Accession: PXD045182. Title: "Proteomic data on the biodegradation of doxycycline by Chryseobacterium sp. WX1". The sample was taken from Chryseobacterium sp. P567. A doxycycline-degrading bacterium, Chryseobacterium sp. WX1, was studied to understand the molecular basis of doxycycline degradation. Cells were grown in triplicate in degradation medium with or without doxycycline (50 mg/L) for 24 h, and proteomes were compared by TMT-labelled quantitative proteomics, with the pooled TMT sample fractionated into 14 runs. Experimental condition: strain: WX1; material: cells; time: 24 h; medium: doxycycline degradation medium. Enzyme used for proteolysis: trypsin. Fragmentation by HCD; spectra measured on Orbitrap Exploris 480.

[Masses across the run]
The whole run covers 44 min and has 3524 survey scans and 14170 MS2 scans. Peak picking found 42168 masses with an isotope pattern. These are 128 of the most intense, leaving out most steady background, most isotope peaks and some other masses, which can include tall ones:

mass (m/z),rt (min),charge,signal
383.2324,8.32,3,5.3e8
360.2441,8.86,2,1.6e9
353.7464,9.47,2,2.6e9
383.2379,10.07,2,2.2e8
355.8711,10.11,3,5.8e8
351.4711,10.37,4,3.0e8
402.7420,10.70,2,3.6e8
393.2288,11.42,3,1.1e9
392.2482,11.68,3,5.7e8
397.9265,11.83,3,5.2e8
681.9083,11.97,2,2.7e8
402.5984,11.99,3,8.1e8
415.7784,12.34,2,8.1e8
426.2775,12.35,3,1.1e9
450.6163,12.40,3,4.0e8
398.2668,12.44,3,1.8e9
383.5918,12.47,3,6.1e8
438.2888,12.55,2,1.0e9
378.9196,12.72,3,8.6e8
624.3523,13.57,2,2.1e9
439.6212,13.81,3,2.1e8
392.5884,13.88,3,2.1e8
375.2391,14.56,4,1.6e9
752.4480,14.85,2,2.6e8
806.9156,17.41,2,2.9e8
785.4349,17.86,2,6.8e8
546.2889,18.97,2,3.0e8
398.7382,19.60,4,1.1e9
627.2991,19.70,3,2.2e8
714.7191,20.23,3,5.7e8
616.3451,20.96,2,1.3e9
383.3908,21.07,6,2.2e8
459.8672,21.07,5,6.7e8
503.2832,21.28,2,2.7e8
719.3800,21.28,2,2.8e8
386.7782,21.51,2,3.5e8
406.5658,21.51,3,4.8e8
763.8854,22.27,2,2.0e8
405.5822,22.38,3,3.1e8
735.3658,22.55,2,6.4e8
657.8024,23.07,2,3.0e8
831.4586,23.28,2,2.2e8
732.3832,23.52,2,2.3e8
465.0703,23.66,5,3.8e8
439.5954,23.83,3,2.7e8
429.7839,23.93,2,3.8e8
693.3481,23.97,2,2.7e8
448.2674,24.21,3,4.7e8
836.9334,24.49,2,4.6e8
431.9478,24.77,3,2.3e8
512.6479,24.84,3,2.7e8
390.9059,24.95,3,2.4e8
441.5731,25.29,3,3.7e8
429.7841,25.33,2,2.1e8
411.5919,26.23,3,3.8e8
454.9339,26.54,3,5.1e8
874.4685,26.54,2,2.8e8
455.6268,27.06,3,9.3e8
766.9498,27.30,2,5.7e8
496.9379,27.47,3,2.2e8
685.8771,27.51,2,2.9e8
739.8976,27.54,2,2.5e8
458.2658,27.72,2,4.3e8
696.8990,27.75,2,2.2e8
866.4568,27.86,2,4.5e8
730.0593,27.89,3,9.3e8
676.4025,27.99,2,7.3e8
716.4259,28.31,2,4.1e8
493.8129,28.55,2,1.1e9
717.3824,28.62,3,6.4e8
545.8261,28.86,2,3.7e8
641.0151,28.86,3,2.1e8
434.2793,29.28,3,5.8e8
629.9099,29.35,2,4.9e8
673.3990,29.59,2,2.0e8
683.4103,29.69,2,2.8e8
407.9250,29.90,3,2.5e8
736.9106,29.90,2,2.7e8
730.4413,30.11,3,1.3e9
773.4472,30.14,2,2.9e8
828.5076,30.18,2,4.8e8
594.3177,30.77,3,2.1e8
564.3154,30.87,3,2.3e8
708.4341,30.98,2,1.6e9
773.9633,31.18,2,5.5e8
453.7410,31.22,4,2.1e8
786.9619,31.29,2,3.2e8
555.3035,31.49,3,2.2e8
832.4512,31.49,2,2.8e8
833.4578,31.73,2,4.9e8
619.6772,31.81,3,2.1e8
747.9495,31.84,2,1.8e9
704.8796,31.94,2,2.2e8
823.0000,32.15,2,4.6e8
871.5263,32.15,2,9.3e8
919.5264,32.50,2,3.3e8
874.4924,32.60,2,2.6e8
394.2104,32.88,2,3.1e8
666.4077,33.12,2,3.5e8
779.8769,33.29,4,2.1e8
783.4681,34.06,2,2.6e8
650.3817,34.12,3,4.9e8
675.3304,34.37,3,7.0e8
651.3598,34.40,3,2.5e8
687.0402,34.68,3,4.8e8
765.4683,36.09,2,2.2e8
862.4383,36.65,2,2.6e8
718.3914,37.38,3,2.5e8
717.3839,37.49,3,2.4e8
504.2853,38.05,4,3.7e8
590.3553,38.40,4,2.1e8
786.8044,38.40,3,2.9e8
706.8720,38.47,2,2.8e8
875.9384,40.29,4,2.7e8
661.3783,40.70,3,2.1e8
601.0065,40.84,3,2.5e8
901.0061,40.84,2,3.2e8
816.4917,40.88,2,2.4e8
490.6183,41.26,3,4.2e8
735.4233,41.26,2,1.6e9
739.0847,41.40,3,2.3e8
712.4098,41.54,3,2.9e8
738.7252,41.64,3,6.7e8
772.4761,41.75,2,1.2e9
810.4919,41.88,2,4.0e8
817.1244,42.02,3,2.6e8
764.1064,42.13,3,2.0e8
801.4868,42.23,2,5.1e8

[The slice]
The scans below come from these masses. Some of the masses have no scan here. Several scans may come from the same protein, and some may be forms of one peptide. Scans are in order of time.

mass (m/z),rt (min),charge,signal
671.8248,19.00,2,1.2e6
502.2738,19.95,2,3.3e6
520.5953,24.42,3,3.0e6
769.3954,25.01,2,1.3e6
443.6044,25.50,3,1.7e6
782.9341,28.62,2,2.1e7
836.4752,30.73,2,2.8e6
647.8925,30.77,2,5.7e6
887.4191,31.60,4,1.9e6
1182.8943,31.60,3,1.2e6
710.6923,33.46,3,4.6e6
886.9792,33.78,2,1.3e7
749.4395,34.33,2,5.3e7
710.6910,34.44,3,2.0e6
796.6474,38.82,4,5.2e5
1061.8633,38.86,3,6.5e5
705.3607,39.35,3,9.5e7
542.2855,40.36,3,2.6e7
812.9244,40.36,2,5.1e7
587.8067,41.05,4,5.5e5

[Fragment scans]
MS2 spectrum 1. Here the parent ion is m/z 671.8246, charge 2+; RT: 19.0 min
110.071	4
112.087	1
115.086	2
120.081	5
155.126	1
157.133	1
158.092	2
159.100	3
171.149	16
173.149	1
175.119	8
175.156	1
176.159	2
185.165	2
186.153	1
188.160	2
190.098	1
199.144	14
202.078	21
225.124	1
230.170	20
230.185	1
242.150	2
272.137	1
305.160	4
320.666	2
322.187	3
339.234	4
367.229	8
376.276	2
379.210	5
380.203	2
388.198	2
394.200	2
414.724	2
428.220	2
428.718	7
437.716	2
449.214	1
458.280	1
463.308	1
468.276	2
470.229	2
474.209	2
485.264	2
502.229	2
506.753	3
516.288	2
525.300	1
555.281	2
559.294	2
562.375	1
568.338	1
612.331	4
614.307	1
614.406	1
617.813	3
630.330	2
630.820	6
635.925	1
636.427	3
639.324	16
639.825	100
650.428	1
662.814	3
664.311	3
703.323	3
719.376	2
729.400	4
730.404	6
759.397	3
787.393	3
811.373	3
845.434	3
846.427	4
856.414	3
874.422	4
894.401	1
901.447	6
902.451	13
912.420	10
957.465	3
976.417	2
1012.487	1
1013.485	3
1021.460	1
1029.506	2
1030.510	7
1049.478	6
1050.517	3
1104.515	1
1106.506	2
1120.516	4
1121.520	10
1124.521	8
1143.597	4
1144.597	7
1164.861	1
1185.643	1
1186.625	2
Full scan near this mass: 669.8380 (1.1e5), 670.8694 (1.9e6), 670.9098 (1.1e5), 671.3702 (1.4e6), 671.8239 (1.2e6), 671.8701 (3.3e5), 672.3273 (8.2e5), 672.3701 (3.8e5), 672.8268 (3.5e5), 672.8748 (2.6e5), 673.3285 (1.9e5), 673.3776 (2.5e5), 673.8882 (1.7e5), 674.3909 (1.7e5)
Possible identities:
1) (tmt)-HTGDFSM(ox)FR, 99%
Ions assigned:
m/z 110.071: immonium H
m/z 112.087: immonium R-NH3
m/z 120.081: immonium F
m/z 158.092: y1-NH3
m/z 175.119: y1
m/z 230.170: cleaved tag
m/z 305.160: y2-NH3
m/z 320.666: b4^2+
m/z 322.187: y2
m/z 339.234: a1
m/z 367.229: b1
m/z 394.200: b5^2+
m/z 437.716: b6^2+
m/z 468.276: b2
m/z 502.229: b7-H2O^2+
m/z 525.300: b3
m/z 639.324: y5-CH4SO
m/z 639.825: p-CH4SO^2+
m/z 662.814: p-H2O^2+
m/z 703.323: y5
m/z 759.397: a5
m/z 787.393: b5
m/z 811.373: y7-CH4SO
m/z 846.427: a6
m/z 856.414: b6-H2O
m/z 874.422: b6
m/z 912.420: y8-CH4SO
m/z 957.465: b7-CH4SO
m/z 976.417: y8
m/z 1021.460: b7

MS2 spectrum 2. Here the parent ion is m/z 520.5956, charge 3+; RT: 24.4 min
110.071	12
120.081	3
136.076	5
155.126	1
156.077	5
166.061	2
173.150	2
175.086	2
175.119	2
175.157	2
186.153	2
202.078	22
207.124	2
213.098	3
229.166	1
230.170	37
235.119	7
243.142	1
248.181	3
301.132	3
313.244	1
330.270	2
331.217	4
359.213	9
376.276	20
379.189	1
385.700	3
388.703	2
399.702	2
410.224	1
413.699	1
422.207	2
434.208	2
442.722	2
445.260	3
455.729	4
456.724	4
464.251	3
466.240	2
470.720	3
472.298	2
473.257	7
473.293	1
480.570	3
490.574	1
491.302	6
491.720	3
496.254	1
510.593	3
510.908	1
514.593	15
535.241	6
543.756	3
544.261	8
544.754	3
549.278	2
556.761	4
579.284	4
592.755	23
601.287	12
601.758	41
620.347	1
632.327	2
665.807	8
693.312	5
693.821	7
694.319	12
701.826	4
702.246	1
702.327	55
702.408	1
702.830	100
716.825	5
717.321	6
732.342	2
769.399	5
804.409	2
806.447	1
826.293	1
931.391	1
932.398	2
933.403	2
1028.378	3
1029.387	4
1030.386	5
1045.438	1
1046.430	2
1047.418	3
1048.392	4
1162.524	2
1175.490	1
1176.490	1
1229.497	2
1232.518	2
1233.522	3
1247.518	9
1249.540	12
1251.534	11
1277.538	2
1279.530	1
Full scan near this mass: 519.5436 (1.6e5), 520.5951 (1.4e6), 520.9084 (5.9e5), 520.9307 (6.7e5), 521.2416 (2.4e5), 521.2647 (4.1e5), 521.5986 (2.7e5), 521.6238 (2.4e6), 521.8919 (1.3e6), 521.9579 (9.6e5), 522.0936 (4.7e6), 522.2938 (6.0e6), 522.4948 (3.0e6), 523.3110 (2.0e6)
Possible identities:
1) (tmt)-ENPFSNEDK(tmt) + a sodium ion in place of a proton (+21.982 Da) (site open), 40%
Ions assigned:
m/z 120.081: immonium F
m/z 230.170: cleaved tag
m/z 331.217: a1
m/z 359.213: b1
m/z 376.276: y1
m/z 422.207: y5^2+
m/z 445.260: a2
m/z 473.257: b2
m/z 473.293: y2-H2O
m/z 491.302: y2
m/z 514.593: p-H2O^3+
m/z 544.261: y7^2+
m/z 601.287: y8^2+
m/z 804.409: b5

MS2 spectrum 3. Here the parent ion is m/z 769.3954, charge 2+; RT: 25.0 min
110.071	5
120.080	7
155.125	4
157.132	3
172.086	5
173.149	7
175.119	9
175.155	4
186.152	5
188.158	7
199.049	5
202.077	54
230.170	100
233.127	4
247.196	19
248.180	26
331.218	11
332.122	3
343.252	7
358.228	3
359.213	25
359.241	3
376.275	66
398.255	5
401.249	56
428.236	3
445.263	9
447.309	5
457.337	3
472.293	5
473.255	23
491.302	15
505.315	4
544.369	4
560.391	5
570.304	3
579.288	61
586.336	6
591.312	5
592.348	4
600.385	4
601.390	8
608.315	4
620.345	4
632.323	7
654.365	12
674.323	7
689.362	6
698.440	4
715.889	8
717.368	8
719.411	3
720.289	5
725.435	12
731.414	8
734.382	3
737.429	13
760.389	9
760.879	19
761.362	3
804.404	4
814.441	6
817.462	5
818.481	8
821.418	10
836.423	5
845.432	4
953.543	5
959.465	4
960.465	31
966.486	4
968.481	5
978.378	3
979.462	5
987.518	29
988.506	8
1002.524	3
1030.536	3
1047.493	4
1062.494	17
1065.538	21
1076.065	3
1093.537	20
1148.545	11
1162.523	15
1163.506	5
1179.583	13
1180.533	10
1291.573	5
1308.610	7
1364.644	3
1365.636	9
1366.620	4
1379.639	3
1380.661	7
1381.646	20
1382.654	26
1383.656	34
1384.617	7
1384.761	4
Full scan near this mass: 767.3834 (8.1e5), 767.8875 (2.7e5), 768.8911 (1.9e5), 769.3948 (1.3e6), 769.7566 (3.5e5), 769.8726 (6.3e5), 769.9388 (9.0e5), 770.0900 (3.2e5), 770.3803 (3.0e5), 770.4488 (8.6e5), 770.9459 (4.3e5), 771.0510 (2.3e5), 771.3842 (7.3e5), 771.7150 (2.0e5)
Possible identities:
1) (tmt)-ENPFSNEDK(tmt), 99%
Ions assigned:
m/z 120.080: immonium F
m/z 230.170: cleaved tag
m/z 331.218: a1
m/z 359.213: b1
m/z 376.275: y1
m/z 445.263: a2
m/z 473.255: b2
m/z 491.302: y2
m/z 570.304: b3
m/z 620.345: y3
m/z 717.368: b4
m/z 734.382: y4
m/z 760.389: p-H2O^2+
m/z 760.879: p-NH3^2+
m/z 804.404: b5
m/z 821.418: y5
m/z 968.481: y6
m/z 1047.493: b7
m/z 1065.538: y7
m/z 1162.523: b8
m/z 1179.583: y8

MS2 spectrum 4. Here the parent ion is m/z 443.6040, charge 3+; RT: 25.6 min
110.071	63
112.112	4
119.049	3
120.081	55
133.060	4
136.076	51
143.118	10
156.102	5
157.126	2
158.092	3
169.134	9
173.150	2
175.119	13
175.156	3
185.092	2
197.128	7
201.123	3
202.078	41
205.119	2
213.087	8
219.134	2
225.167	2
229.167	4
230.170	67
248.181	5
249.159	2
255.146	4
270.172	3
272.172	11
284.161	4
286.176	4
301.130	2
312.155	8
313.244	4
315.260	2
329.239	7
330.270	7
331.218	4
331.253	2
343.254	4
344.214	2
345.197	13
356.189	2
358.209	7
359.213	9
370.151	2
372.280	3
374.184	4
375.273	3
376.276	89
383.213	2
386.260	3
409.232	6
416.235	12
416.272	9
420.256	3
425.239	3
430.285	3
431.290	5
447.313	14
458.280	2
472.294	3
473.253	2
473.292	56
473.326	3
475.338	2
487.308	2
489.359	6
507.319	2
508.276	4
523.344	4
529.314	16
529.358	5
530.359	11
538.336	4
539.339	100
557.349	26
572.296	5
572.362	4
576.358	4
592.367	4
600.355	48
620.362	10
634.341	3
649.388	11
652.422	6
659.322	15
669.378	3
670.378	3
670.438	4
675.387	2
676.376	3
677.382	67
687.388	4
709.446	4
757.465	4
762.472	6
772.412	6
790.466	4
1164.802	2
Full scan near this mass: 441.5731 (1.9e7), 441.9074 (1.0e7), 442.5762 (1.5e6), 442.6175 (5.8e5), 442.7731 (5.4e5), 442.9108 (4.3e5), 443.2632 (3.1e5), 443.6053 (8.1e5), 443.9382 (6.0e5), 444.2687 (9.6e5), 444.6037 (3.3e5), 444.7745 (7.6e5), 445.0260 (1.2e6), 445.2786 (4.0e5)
Possible identities:
1) K(tmt)DFGIYK(tmt), 50%
Ions assigned:
m/z 120.081: immonium F
m/z 136.076: immonium Y
m/z 230.170: cleaved tag
m/z 270.172: y2^2+
m/z 286.176: y5^3+
m/z 330.270: a1
m/z 376.276: y1
m/z 473.292: b2
m/z 539.339: y2
m/z 592.367: a3
m/z 620.362: b3
m/z 649.388: a4
m/z 652.422: y3
m/z 677.382: b4
m/z 709.446: y4
m/z 762.472: a5
m/z 790.466: b5

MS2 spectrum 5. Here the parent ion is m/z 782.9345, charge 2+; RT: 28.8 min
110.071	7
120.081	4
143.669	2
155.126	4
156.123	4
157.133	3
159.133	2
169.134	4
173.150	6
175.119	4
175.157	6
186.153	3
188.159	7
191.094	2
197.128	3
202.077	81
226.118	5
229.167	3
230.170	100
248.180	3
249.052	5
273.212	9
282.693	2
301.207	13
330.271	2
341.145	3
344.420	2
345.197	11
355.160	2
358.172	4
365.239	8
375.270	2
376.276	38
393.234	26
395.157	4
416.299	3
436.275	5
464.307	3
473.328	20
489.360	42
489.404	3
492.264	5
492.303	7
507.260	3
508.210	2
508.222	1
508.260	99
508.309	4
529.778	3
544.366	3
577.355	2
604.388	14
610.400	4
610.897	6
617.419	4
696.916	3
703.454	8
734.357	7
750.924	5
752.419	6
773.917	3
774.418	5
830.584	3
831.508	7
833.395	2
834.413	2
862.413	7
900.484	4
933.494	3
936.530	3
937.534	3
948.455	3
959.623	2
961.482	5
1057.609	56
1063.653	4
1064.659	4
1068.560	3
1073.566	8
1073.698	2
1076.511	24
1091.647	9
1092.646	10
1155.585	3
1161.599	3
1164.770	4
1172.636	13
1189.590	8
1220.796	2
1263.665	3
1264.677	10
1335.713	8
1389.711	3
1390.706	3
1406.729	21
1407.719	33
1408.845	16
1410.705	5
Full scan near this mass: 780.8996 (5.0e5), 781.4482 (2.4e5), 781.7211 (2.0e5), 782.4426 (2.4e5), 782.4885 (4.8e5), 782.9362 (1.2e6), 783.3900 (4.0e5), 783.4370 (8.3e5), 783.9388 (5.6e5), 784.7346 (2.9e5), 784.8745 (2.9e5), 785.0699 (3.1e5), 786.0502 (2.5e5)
Possible identities:
1) (tmt)-YDPEQVDLK(tmt), 99%
Ions assigned:
m/z 230.170: cleaved tag
m/z 355.160: internal-PEQ
m/z 365.239: a1
m/z 376.276: y1
m/z 393.234: b1
m/z 489.360: y2
m/z 508.260: b2
m/z 604.388: y3
m/z 703.454: y4
m/z 734.357: b4
m/z 774.418: p-NH3^2+
m/z 831.508: y5
m/z 862.413: b5
m/z 933.494: a6
m/z 961.482: b6
m/z 1057.609: y7
m/z 1076.511: b7
m/z 1161.599: a8
m/z 1172.636: y8
m/z 1189.590: b8

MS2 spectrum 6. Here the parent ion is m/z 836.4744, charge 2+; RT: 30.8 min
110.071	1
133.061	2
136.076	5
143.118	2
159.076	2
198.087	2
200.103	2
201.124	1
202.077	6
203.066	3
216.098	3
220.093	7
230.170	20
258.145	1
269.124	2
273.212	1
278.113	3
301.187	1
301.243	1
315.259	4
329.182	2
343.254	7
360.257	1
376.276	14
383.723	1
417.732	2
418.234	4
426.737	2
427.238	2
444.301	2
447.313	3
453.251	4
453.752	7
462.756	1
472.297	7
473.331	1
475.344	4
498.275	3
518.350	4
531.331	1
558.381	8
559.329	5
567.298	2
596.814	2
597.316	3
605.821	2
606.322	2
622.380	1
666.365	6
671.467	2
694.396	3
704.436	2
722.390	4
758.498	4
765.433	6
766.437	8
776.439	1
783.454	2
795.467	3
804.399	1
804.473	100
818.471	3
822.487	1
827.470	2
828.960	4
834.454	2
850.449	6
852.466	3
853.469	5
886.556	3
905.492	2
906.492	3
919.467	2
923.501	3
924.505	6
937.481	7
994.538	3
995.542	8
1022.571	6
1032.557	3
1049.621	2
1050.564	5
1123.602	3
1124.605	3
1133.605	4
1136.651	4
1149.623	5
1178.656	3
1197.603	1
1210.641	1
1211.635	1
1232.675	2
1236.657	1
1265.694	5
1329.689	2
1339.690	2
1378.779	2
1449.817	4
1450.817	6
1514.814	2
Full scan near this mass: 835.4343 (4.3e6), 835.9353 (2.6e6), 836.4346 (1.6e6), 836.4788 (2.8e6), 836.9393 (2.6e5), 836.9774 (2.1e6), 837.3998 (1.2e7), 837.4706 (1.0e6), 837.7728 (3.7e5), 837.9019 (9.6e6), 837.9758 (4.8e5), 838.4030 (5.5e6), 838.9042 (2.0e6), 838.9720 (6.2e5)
Possible identities:
1) (tmt)-IESYQSIM(ox)VK(tmt), 99%
Ions assigned:
m/z 136.076: immonium Y
m/z 198.087: internal-QS-H2O
m/z 201.124: internal-SI
m/z 216.098: internal-QS
m/z 230.170: cleaved tag
m/z 315.259: a1
m/z 329.182: internal-QSI
m/z 343.254: b1
m/z 376.276: y1
m/z 444.301: a2
m/z 472.297: b2
m/z 475.344: y2
m/z 531.331: a3
m/z 558.381: y3-CH4SO
m/z 559.329: b3
m/z 622.380: y3
m/z 671.467: y4-CH4SO
m/z 694.396: a4
m/z 722.390: b4
m/z 758.498: y5-CH4SO
m/z 804.473: p-CH4SO^2+
m/z 822.487: y5
m/z 827.470: p-H2O^2+
m/z 850.449: b5
m/z 886.556: y6-CH4SO
m/z 919.467: b6-H2O
m/z 937.481: b6
m/z 1022.571: a7
m/z 1032.557: b7-H2O
m/z 1049.621: y7-CH4SO
m/z 1050.564: b7
m/z 1133.605: b8-CH4SO
m/z 1136.651: y8-CH4SO
m/z 1197.603: b8
m/z 1232.675: b9-CH4SO
m/z 1265.694: y9-CH4SO
m/z 1329.689: y9

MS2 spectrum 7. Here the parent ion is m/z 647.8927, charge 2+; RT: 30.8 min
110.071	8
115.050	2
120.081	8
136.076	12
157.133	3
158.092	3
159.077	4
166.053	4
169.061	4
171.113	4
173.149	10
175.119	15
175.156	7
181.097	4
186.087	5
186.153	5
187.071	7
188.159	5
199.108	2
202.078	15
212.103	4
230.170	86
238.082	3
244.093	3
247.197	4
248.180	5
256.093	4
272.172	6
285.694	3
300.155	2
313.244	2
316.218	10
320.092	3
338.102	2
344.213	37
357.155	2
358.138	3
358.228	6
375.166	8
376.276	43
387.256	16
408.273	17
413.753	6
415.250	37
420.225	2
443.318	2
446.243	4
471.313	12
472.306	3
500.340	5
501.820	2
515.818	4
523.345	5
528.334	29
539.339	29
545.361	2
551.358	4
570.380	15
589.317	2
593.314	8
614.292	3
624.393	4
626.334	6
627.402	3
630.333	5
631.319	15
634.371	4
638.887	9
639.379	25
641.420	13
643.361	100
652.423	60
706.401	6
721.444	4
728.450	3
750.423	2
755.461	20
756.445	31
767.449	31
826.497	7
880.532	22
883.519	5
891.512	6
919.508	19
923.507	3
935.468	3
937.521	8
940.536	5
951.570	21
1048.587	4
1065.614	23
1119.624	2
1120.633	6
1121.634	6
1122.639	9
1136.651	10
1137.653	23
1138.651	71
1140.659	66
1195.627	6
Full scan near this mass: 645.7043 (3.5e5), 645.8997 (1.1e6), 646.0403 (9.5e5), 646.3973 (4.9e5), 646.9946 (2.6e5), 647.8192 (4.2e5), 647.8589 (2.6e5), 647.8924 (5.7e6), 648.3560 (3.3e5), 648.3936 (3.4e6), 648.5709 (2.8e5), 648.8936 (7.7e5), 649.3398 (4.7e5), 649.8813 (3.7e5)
Possible identities:
1) (tmt)-NALDLYK(tmt), 90%
Ions assigned:
m/z 136.076: immonium Y
m/z 230.170: cleaved tag
m/z 300.155: internal-ALD
m/z 316.218: a1
m/z 344.213: b1
m/z 376.276: y1
m/z 387.256: a2
m/z 415.250: b2
m/z 500.340: a3
m/z 528.334: b3
m/z 539.339: y2
m/z 626.334: b4-NH3
m/z 638.887: p-H2O^2+
m/z 639.379: p-NH3^2+
m/z 643.361: b4
m/z 652.423: y3
m/z 728.450: a5
m/z 750.423: y4-NH3
m/z 756.445: b5
m/z 767.449: y4
m/z 880.532: y5
m/z 891.512: a6
m/z 919.508: b6
m/z 951.570: y6

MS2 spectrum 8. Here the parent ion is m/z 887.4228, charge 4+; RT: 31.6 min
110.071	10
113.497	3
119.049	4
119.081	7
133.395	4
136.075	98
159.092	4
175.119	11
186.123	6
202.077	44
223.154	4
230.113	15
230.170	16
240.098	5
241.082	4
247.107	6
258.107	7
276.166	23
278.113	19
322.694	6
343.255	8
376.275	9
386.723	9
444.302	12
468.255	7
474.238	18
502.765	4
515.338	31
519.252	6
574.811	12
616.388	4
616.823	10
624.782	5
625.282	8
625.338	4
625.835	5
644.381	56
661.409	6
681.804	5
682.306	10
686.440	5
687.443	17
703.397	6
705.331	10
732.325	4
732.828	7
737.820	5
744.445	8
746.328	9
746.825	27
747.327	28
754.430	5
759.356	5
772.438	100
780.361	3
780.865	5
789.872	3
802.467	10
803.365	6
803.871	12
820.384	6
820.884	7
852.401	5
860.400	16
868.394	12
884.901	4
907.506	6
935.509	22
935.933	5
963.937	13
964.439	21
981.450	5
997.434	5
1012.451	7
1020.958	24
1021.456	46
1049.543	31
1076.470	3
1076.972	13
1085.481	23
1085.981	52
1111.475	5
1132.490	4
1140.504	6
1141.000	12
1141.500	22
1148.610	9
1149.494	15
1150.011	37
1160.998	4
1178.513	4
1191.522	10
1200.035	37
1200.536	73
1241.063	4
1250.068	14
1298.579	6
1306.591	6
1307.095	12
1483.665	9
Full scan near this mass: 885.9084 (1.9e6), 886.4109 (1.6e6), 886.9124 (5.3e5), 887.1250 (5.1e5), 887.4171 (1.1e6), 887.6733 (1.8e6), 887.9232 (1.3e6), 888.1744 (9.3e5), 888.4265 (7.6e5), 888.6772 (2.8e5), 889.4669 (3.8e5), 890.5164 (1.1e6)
Possible identities:
1) (tmt)-LTAEQYNVTQENGTERPFQNEYWNETR, 99%
Ions assigned:
m/z 136.075: immonium Y
m/z 159.092: immonium W
m/z 175.119: y1
m/z 230.113: internal-TQ
m/z 230.170: cleaved tag
m/z 240.098: internal-EQ-H2O
m/z 258.107: internal-EQ
m/z 276.166: y2
m/z 278.113: internal-YN
m/z 343.255: b1
m/z 444.302: b2
m/z 515.338: b3
m/z 519.252: y4
m/z 616.388: a4
m/z 644.381: b4
m/z 705.331: y5
m/z 744.445: a5
m/z 754.430: b5-H2O
m/z 772.438: b5
m/z 820.384: y12^2+
m/z 820.884: y12^2+ isotope
m/z 868.394: y6
m/z 884.901: y13^2+
m/z 907.506: a6
m/z 935.509: b6
m/z 963.937: y15^2+
m/z 964.439: y15^2+ isotope
m/z 997.434: y7
m/z 1012.451: y16-NH3^2+
m/z 1020.958: y16^2+
m/z 1021.456: y16^2+ isotope
m/z 1049.543: b7
m/z 1076.470: y17-H2O^2+
m/z 1076.972: y17-NH3^2+
m/z 1085.481: y17^2+
m/z 1085.981: y17^2+ isotope
m/z 1111.475: y8
m/z 1140.504: y18-H2O^2+
m/z 1141.000: y18-NH3^2+
m/z 1141.500: y18-NH3^2+ isotope
m/z 1148.610: b8
m/z 1191.522: y19-NH3^2+
m/z 1200.035: y19^2+
m/z 1200.536: y19^2+ isotope
m/z 1241.063: y20-NH3^2+
m/z 1306.591: y21^2+
m/z 1307.095: y21^2+ isotope
m/z 1483.665: y11

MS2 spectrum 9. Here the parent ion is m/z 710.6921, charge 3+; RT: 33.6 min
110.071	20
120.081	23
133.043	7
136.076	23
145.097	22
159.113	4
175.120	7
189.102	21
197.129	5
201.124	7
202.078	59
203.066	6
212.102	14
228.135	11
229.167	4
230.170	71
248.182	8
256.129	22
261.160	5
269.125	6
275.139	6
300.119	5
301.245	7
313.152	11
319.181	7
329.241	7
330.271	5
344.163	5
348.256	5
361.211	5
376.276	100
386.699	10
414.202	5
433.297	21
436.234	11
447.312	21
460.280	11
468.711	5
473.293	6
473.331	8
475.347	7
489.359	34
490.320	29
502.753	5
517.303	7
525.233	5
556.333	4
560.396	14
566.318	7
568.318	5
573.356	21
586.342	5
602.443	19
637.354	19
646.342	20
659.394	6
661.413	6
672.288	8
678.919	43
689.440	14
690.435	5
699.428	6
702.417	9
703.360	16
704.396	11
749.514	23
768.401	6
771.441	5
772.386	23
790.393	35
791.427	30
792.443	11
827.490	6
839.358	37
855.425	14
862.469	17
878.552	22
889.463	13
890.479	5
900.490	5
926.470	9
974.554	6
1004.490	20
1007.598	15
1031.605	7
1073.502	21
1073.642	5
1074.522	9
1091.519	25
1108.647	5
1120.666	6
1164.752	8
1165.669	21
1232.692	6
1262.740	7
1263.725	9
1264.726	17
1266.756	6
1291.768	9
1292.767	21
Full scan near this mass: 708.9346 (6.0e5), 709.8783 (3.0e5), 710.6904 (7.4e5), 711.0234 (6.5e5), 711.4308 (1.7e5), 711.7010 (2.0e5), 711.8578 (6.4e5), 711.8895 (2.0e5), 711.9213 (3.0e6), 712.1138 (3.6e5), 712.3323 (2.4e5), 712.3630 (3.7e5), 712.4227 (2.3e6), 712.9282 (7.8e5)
Possible identities:
1) (tmt)-MVGEGSVDSLASMM(ox)NK(tmt), 98%
Ions assigned:
m/z 230.170: cleaved tag
m/z 319.181: y3^2+
m/z 361.211: b1
m/z 376.276: y1
m/z 460.280: b2
m/z 473.293: y2-NH3
m/z 490.320: y2
m/z 517.303: b3
m/z 573.356: y3-CH4SO
m/z 637.354: y3
m/z 646.342: b4
m/z 703.360: b5
m/z 704.396: y4-CH4SO
m/z 768.401: y4
m/z 772.386: b6-H2O
m/z 790.393: b6
m/z 791.427: y5-CH4SO
m/z 855.425: y5
m/z 862.469: y6-CH4SO
m/z 889.463: b7
m/z 926.470: y6
m/z 1004.490: b8
m/z 1073.502: b9-H2O
m/z 1091.519: b9

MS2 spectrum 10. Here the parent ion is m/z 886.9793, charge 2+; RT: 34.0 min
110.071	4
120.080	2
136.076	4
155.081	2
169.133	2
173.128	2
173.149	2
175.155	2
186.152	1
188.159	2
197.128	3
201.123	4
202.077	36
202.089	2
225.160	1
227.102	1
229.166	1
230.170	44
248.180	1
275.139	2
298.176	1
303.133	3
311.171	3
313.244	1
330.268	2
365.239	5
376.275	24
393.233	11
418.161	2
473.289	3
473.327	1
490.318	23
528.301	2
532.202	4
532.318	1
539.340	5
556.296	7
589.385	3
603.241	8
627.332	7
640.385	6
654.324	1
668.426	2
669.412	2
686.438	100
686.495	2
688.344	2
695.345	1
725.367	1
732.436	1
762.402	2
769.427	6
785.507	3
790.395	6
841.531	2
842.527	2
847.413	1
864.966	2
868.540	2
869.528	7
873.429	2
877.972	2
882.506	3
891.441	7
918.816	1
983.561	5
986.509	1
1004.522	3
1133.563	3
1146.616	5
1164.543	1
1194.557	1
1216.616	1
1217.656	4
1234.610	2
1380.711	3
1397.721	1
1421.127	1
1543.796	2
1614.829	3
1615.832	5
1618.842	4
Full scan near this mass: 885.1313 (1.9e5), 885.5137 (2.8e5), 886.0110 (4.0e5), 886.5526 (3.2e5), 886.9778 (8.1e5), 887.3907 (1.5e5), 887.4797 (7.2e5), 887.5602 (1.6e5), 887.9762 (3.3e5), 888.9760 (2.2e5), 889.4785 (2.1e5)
Possible identities:
1) (tmt)-YYAYTIETYK(tmt), 99%
Ions assigned:
m/z 136.076: immonium Y
m/z 230.170: cleaved tag
m/z 365.239: a1
m/z 376.275: y1
m/z 393.233: b1
m/z 528.301: a2
m/z 539.340: y2
m/z 556.296: b2
m/z 627.332: b3
m/z 640.385: y3
m/z 762.402: a4
m/z 769.427: y4
m/z 790.395: b4
m/z 873.429: b5-H2O
m/z 877.972: p-H2O^2+
m/z 882.506: y5
m/z 891.441: b5
m/z 983.561: y6
m/z 986.509: b6-H2O
m/z 1004.522: b6
m/z 1133.563: b7
m/z 1146.616: y7
m/z 1216.616: b8-H2O
m/z 1217.656: y8
m/z 1234.610: b8
m/z 1380.711: y9

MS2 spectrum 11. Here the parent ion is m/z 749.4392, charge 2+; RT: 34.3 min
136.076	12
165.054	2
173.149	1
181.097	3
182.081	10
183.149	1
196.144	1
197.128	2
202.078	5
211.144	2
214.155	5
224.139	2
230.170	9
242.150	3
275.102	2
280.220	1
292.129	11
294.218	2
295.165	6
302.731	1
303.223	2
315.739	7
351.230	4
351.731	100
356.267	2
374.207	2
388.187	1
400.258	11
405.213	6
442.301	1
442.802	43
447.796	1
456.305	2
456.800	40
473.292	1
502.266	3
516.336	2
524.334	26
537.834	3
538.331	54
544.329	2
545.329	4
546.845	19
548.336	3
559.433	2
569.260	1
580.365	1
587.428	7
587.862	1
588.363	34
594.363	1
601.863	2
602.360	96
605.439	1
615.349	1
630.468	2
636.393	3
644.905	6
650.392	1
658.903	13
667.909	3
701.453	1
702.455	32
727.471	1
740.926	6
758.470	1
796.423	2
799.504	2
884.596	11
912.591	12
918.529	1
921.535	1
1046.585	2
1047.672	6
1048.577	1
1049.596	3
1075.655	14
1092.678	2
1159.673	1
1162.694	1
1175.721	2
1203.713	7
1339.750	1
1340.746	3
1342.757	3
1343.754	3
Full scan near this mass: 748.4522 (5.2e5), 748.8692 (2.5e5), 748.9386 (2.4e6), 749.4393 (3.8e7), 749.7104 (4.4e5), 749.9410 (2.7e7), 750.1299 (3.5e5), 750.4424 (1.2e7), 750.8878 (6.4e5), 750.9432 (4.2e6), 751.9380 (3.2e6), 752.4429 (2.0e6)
Possible identities:
1) (tmt)-K(tmt)DPIYQLY, 99%
Ions assigned:
m/z 136.076: immonium Y
m/z 182.081: y1
m/z 183.149: internal-PI-CO
m/z 211.144: internal-PI
m/z 214.155: internal-QL-CO
m/z 230.170: cleaved tag
m/z 242.150: internal-QL
m/z 292.129: internal-YQ
m/z 295.165: y2
m/z 374.207: internal-PIY
m/z 405.213: y3-H2O
m/z 447.796: b4-H2O^2+
m/z 456.800: b4^2+
m/z 502.266: internal-PIYQ
m/z 538.331: b5^2+
m/z 559.433: a1
m/z 569.260: y4-NH3
m/z 587.428: b1
m/z 602.360: b6^2+
m/z 615.349: internal-PIYQL
m/z 650.392: b7-NH3^2+
m/z 658.903: b7^2+
m/z 702.455: b2
m/z 740.926: p-NH3^2+
m/z 796.423: y6
m/z 799.504: b3
m/z 884.596: a4
m/z 912.591: b4
m/z 1075.655: b5
m/z 1175.721: a6
m/z 1203.713: b6

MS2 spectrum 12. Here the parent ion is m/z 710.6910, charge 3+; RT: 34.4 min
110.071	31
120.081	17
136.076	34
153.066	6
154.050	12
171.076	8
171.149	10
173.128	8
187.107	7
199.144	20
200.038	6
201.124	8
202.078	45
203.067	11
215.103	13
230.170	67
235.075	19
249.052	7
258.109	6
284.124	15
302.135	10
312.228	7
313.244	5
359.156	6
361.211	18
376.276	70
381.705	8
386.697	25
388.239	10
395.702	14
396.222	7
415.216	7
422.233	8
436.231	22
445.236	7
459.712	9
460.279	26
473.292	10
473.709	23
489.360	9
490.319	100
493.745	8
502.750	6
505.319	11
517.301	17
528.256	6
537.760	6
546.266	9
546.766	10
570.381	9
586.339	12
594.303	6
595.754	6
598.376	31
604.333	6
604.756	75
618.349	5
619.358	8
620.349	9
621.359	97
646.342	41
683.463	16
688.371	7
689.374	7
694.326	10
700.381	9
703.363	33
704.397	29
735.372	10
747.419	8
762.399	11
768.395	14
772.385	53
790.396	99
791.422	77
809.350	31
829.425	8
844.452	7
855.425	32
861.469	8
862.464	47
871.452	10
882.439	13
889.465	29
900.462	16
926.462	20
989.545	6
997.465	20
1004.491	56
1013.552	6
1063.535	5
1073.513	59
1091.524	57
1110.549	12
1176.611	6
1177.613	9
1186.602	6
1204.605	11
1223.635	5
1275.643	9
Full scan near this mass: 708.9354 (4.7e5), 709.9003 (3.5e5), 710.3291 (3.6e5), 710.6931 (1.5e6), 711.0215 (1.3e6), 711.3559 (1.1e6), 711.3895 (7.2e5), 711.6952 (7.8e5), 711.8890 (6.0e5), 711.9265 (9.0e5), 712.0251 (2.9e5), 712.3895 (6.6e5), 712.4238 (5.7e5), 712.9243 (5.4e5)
Same precursor as scan 9. A modification may sit on another residue here, which would move the fragments between the two sites. The peaks in common include that scan's b7, b8, b9, y1, y2, y4, y5 and y6.
Possible identities:
1) (tmt)-MVGEGSVDSLASM(ox)MNK(tmt), 99%
Ions assigned:
m/z 173.128: internal-SL-CO
m/z 187.107: internal-SV
m/z 201.124: internal-SL
m/z 203.067: internal-DS
m/z 215.103: internal-VD
m/z 230.170: cleaved tag
m/z 235.075: internal-SM(ox)
m/z 284.124: internal-SVD-H2O
m/z 302.135: internal-SVD
m/z 359.156: internal-GSVD
m/z 361.211: b1
m/z 376.276: y1
m/z 415.216: internal-VDSL
m/z 460.279: b2
m/z 473.292: y2-NH3
m/z 490.319: y2
m/z 517.301: b3
m/z 604.333: y3-NH3
m/z 618.349: a4
m/z 621.359: y3
m/z 646.342: b4
m/z 703.363: b5
m/z 704.397: y4-CH4SO
m/z 762.399: a6
m/z 768.395: y4
m/z 772.385: b6-H2O
m/z 790.396: b6
m/z 791.422: y5-CH4SO
m/z 855.425: y5
m/z 861.469: a7
m/z 862.464: y6-CH4SO
m/z 871.452: b7-H2O
m/z 889.465: b7
m/z 926.462: y6
m/z 1004.491: b8
m/z 1063.535: a9
m/z 1073.513: b9-H2O
m/z 1091.524: b9
m/z 1176.611: a10
m/z 1177.613: y9-CH4SO
m/z 1186.602: b10-H2O
m/z 1204.605: b10
m/z 1275.643: b11

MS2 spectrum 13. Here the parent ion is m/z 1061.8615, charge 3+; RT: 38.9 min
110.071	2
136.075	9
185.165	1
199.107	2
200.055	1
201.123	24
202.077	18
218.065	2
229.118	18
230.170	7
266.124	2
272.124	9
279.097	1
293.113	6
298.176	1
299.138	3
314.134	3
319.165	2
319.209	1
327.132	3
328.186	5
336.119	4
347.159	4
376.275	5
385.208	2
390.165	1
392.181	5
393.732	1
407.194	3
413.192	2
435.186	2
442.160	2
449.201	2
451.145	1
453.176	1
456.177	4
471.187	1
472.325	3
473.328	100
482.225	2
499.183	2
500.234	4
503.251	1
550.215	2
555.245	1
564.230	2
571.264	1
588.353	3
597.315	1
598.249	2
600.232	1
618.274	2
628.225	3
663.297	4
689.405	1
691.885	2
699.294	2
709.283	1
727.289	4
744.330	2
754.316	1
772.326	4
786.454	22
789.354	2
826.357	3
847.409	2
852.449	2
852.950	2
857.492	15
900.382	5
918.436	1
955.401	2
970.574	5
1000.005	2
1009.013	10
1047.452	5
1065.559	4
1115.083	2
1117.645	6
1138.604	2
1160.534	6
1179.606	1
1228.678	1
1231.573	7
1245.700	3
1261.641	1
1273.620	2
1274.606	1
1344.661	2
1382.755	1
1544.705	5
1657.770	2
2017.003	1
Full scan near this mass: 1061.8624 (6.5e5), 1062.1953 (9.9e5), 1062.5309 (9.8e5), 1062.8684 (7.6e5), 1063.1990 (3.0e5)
Possible identities:
1) DIVGDYYEVLPTDYGTHQFIAPTDPK(tmt), 99%
Ions assigned:
m/z 110.071: immonium H
m/z 136.075: immonium Y
m/z 199.107: internal-PT
m/z 201.123: a2
m/z 229.118: b2
m/z 230.170: cleaved tag
m/z 266.124: internal-HQ
m/z 272.124: internal-VGD
m/z 279.097: internal-DY
m/z 293.113: internal-YE
m/z 299.138: internal-YY-CO
m/z 314.134: internal-PTD
m/z 327.132: internal-YY
m/z 328.186: b3
m/z 336.119: internal-GDY
m/z 376.275: y1
m/z 385.208: b4
m/z 392.181: internal-YEV
m/z 393.732: y5^2+
m/z 413.192: internal-HQF
m/z 435.186: internal-VGDY
m/z 442.160: internal-DYY
m/z 456.177: internal-YYE
m/z 473.328: y2
m/z 482.225: b5-H2O
m/z 499.183: internal-GDYY
m/z 500.234: b5
m/z 555.245: internal-YYEV
m/z 588.353: y3
m/z 663.297: b6
m/z 689.405: y4
m/z 691.885: y10^2+
m/z 786.454: y5
m/z 826.357: b7
m/z 852.449: y13^2+
m/z 852.950: y13^2+ isotope
m/z 857.492: y6
m/z 955.401: b8
m/z 970.574: y7
m/z 1000.005: y16-H2O^2+
m/z 1009.013: y16^2+
m/z 1065.559: y17^2+
m/z 1115.083: y18^2+
m/z 1117.645: y8
m/z 1179.606: y19^2+
m/z 1228.678: y9-NH3
m/z 1245.700: y9
m/z 1382.755: y10
m/z 2017.003: y16

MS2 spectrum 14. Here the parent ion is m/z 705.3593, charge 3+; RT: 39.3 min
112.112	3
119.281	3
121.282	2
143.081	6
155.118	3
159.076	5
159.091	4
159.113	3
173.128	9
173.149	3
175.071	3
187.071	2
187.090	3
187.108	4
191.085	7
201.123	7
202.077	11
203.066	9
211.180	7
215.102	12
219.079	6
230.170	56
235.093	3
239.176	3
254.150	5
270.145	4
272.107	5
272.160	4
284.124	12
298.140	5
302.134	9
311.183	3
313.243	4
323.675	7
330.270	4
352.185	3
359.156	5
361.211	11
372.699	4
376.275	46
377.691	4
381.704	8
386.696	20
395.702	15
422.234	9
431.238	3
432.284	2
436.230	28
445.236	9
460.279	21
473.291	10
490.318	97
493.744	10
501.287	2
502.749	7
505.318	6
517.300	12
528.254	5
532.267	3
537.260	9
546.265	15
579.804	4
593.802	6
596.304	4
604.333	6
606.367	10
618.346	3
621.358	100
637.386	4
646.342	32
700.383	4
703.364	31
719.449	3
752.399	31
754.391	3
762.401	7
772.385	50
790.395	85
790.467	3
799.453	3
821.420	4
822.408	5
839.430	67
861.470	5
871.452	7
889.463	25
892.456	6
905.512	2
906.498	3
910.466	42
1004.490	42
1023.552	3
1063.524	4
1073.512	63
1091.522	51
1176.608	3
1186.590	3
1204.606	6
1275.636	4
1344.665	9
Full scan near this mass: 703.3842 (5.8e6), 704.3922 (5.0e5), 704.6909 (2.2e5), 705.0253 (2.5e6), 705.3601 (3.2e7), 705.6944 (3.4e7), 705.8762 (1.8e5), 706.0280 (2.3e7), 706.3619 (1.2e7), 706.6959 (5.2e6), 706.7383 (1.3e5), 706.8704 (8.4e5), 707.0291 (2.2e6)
Relative to scan 12, this peptide measures about 16.00 Da lighter. Shared peaks include that scan's b7, b8, b9, b10, b11, y1, y2 and y3. Moved by the same mass: scan 12's y4 to 752.399, y5 to 839.430, y6 to 910.466.
Possible identities:
1) (tmt)-MVGEGSVDSLASMMNK(tmt), 99%
Ions assigned:
m/z 159.076: internal-AS
m/z 159.113: internal-SV-CO
m/z 173.128: internal-SL-CO
m/z 175.071: internal-DS-CO
m/z 187.071: internal-GE
m/z 187.108: internal-SV
m/z 191.085: internal-SM-CO
m/z 201.123: internal-SL
m/z 203.066: internal-DS
m/z 215.102: internal-VD
m/z 219.079: internal-SM
m/z 230.170: cleaved tag
m/z 254.150: internal-SLA-H2O
m/z 272.160: internal-SLA
m/z 284.124: internal-SVD-H2O
m/z 302.134: internal-SVD
m/z 311.183: y3^2+
m/z 359.156: internal-GSVD
m/z 361.211: b1
m/z 376.275: y1
m/z 432.284: a2
m/z 460.279: b2
m/z 473.291: y2-NH3
m/z 490.318: y2
m/z 517.300: b3
m/z 604.333: y3-NH3
m/z 618.346: a4
m/z 621.358: y3
m/z 646.342: b4
m/z 703.364: b5
m/z 752.399: y4
m/z 762.401: a6
m/z 772.385: b6-H2O
m/z 790.395: b6
m/z 821.420: y5-H2O
m/z 822.408: y5-NH3
m/z 839.430: y5
m/z 861.470: a7
m/z 871.452: b7-H2O
m/z 889.463: b7
m/z 892.456: y6-H2O
m/z 910.466: y6
m/z 1004.490: b8
m/z 1023.552: y7
m/z 1063.524: a9
m/z 1073.512: b9-H2O
m/z 1091.522: b9
m/z 1176.608: a10
m/z 1186.590: b10-H2O
m/z 1204.606: b10
m/z 1275.636: b11
m/z 1344.665: b12-H2O

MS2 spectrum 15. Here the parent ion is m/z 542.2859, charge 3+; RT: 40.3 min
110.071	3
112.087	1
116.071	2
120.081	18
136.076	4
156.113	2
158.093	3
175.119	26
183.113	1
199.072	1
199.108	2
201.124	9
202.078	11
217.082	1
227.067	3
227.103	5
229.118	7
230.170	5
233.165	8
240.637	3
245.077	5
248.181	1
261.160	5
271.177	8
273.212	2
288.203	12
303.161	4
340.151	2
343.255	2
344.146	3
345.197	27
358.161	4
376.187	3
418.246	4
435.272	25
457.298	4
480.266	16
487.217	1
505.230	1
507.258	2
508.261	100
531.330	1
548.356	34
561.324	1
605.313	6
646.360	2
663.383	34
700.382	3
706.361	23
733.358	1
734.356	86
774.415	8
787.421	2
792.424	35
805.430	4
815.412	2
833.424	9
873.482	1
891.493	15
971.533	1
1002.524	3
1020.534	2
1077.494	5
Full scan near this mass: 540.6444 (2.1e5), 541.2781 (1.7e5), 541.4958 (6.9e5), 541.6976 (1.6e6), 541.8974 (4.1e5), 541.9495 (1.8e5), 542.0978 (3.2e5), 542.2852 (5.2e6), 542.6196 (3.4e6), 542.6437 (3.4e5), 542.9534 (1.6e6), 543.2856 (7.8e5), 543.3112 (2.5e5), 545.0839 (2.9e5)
Possible identities:
1) (tmt)-DYPEVEDLFIR, 99%
Ions assigned:
m/z 112.087: immonium R-NH3
m/z 120.081: immonium F
m/z 136.076: immonium Y
m/z 158.093: y1-NH3
m/z 175.119: y1
m/z 199.108: internal-PE-CO
m/z 201.124: internal-EV-CO
m/z 217.082: internal-ED-CO
m/z 227.067: internal-ED-H2O
m/z 227.103: internal-PE
m/z 229.118: internal-EV
m/z 230.170: cleaved tag
m/z 233.165: internal-LF-CO
m/z 245.077: internal-ED
m/z 261.160: internal-LF
m/z 271.177: y2-NH3
m/z 288.203: y2
m/z 340.151: internal-EVE-H2O
m/z 344.146: internal-VED
m/z 345.197: b1
m/z 358.161: internal-EVE
m/z 376.187: internal-DLF
m/z 418.246: y3-NH3
m/z 435.272: y3
m/z 480.266: a2
m/z 505.230: internal-EDLF
m/z 508.261: b2
m/z 531.330: y4-NH3
m/z 548.356: y4
m/z 605.313: b3
m/z 646.360: y5-NH3
m/z 663.383: y5
m/z 706.361: a4
m/z 734.356: b4
m/z 774.415: y6-H2O
m/z 792.424: y6
m/z 805.430: a5
m/z 815.412: b5-H2O
m/z 833.424: b5
m/z 873.482: y7-H2O
m/z 891.493: y7
m/z 1002.524: y8-H2O
m/z 1020.534: y8
m/z 1077.494: b7

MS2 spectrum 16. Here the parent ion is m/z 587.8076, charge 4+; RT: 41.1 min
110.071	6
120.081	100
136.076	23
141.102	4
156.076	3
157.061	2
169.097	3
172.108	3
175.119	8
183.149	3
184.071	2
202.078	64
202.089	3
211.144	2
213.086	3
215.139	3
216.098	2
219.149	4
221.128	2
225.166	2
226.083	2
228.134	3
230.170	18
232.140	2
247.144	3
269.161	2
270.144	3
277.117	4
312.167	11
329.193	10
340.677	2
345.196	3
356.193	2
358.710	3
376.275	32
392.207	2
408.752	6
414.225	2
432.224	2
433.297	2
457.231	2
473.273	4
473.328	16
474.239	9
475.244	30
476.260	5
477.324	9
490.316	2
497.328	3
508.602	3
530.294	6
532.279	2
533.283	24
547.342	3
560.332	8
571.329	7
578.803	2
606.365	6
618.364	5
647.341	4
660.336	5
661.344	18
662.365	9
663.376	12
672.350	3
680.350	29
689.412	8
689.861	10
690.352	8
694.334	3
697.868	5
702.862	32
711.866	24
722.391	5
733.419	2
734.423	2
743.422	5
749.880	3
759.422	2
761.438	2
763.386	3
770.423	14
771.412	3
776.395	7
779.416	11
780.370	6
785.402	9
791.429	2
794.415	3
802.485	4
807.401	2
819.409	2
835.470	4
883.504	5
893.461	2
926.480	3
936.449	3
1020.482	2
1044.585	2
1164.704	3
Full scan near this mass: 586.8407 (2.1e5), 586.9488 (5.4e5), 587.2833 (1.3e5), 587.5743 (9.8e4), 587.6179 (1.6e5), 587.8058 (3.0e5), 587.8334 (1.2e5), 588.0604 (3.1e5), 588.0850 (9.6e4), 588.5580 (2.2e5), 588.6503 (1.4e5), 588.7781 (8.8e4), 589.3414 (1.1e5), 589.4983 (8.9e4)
Possible identities:
1) (tmt)-DK(tmt)NENDFTFVFGFPGR, 99%
Ions assigned:
m/z 120.081: immonium F
m/z 175.119: y1
m/z 219.149: internal-FV-CO
m/z 230.170: cleaved tag
m/z 232.140: y2
m/z 247.144: internal-FV
m/z 312.167: y3-NH3
m/z 329.193: y3
m/z 340.677: y6^2+
m/z 345.196: b1
m/z 408.752: b3^2+
m/z 473.273: b4^2+
m/z 476.260: y4
m/z 530.294: b5^2+
m/z 533.283: y5
m/z 578.803: b6-H2O^2+
m/z 661.344: b7^2+
m/z 680.350: y6
m/z 702.862: b8-H2O^2+
m/z 711.866: b8^2+
m/z 776.395: b9-H2O^2+
m/z 779.416: y7
m/z 785.402: b9^2+
m/z 926.480: y8

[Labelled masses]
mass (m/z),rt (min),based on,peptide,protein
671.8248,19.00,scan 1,(tmt)-HTGDFSM(ox)FR,Dipeptidyl-peptidase (A0A411DN70)
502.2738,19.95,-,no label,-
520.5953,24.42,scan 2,"(tmt)-ENPFSNEDK(tmt) and a sodium ion in place of a proton (+21.982 Da), position not fixed by the fragments (only a guess)","GNAT family N-acetyltransferase (A0A411DMJ9), if the peptide is right"
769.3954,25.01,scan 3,(tmt)-ENPFSNEDK(tmt),GNAT family N-acetyltransferase (A0A411DMJ9)
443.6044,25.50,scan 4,K(tmt)DFGIYK(tmt) (uncertain),"Dipeptidyl-peptidase (A0A411DN70), if the peptide is right"
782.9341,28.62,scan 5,(tmt)-YDPEQVDLK(tmt),msrB
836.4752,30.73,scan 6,(tmt)-IESYQSIM(ox)VK(tmt),Dipeptidyl-peptidase (A0A411DN70)
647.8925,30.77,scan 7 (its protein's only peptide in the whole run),(tmt)-NALDLYK(tmt),Histidine kinase (A0A411DTK4) (rests on one peptide)
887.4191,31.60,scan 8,(tmt)-LTAEQYNVTQENGTERPFQNEYWNETR,msrB
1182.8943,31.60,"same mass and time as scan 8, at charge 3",(tmt)-LTAEQYNVTQENGTERPFQNEYWNETR,msrB
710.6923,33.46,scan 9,(tmt)-MVGEGSVDSLASMM(ox)NK(tmt),GNAT family N-acetyltransferase (A0A411DMJ9)
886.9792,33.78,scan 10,(tmt)-YYAYTIETYK(tmt),Dipeptidyl-peptidase (A0A411DN70)
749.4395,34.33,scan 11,(tmt)-K(tmt)DPIYQLY,Dipeptidyl-peptidase (A0A411DN70)
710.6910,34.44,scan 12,(tmt)-MVGEGSVDSLASM(ox)MNK(tmt),GNAT family N-acetyltransferase (A0A411DMJ9)
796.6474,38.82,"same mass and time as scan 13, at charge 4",DIVGDYYEVLPTDYGTHQFIAPTDPK(tmt),GNAT family N-acetyltransferase (A0A411DMJ9)
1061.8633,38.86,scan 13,DIVGDYYEVLPTDYGTHQFIAPTDPK(tmt),GNAT family N-acetyltransferase (A0A411DMJ9)
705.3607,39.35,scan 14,(tmt)-MVGEGSVDSLASMMNK(tmt),GNAT family N-acetyltransferase (A0A411DMJ9)
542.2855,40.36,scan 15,(tmt)-DYPEVEDLFIR,GNAT family N-acetyltransferase (A0A411DMJ9)
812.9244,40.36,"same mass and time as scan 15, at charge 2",(tmt)-DYPEVEDLFIR,GNAT family N-acetyltransferase (A0A411DMJ9)
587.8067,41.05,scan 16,(tmt)-DK(tmt)NENDFTFVFGFPGR,Dipeptidyl-peptidase (A0A411DN70)

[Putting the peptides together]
- Scans 1, 6, 10, 11 and 16: 5 peptides of Dipeptidyl-peptidase (EU348_11795, A0A411DN70, Chryseobacterium indologenes). These scans cover residues 162-171, 179-188, 215-223, 254-269 and 512-519 of its 712 residues. Scan 4 may belong here too.
- Scans 3, 9, 12, 13, 14 and 15: 4 peptides of GNAT family N-acetyltransferase (EU348_10545, A0A411DMJ9, Chryseobacterium indologenes). These scans cover residues 367-375, 483-493, 690-715 and 739-754 of its 802 residues. Scan 2 may belong here too.
- Scans 5 and 8: 2 peptides of Multifunctional fusion protein (msrB, A0A411DLF3, Chryseobacterium indologenes). These scans cover residues 105-113 and 231-257 of its 365 residues.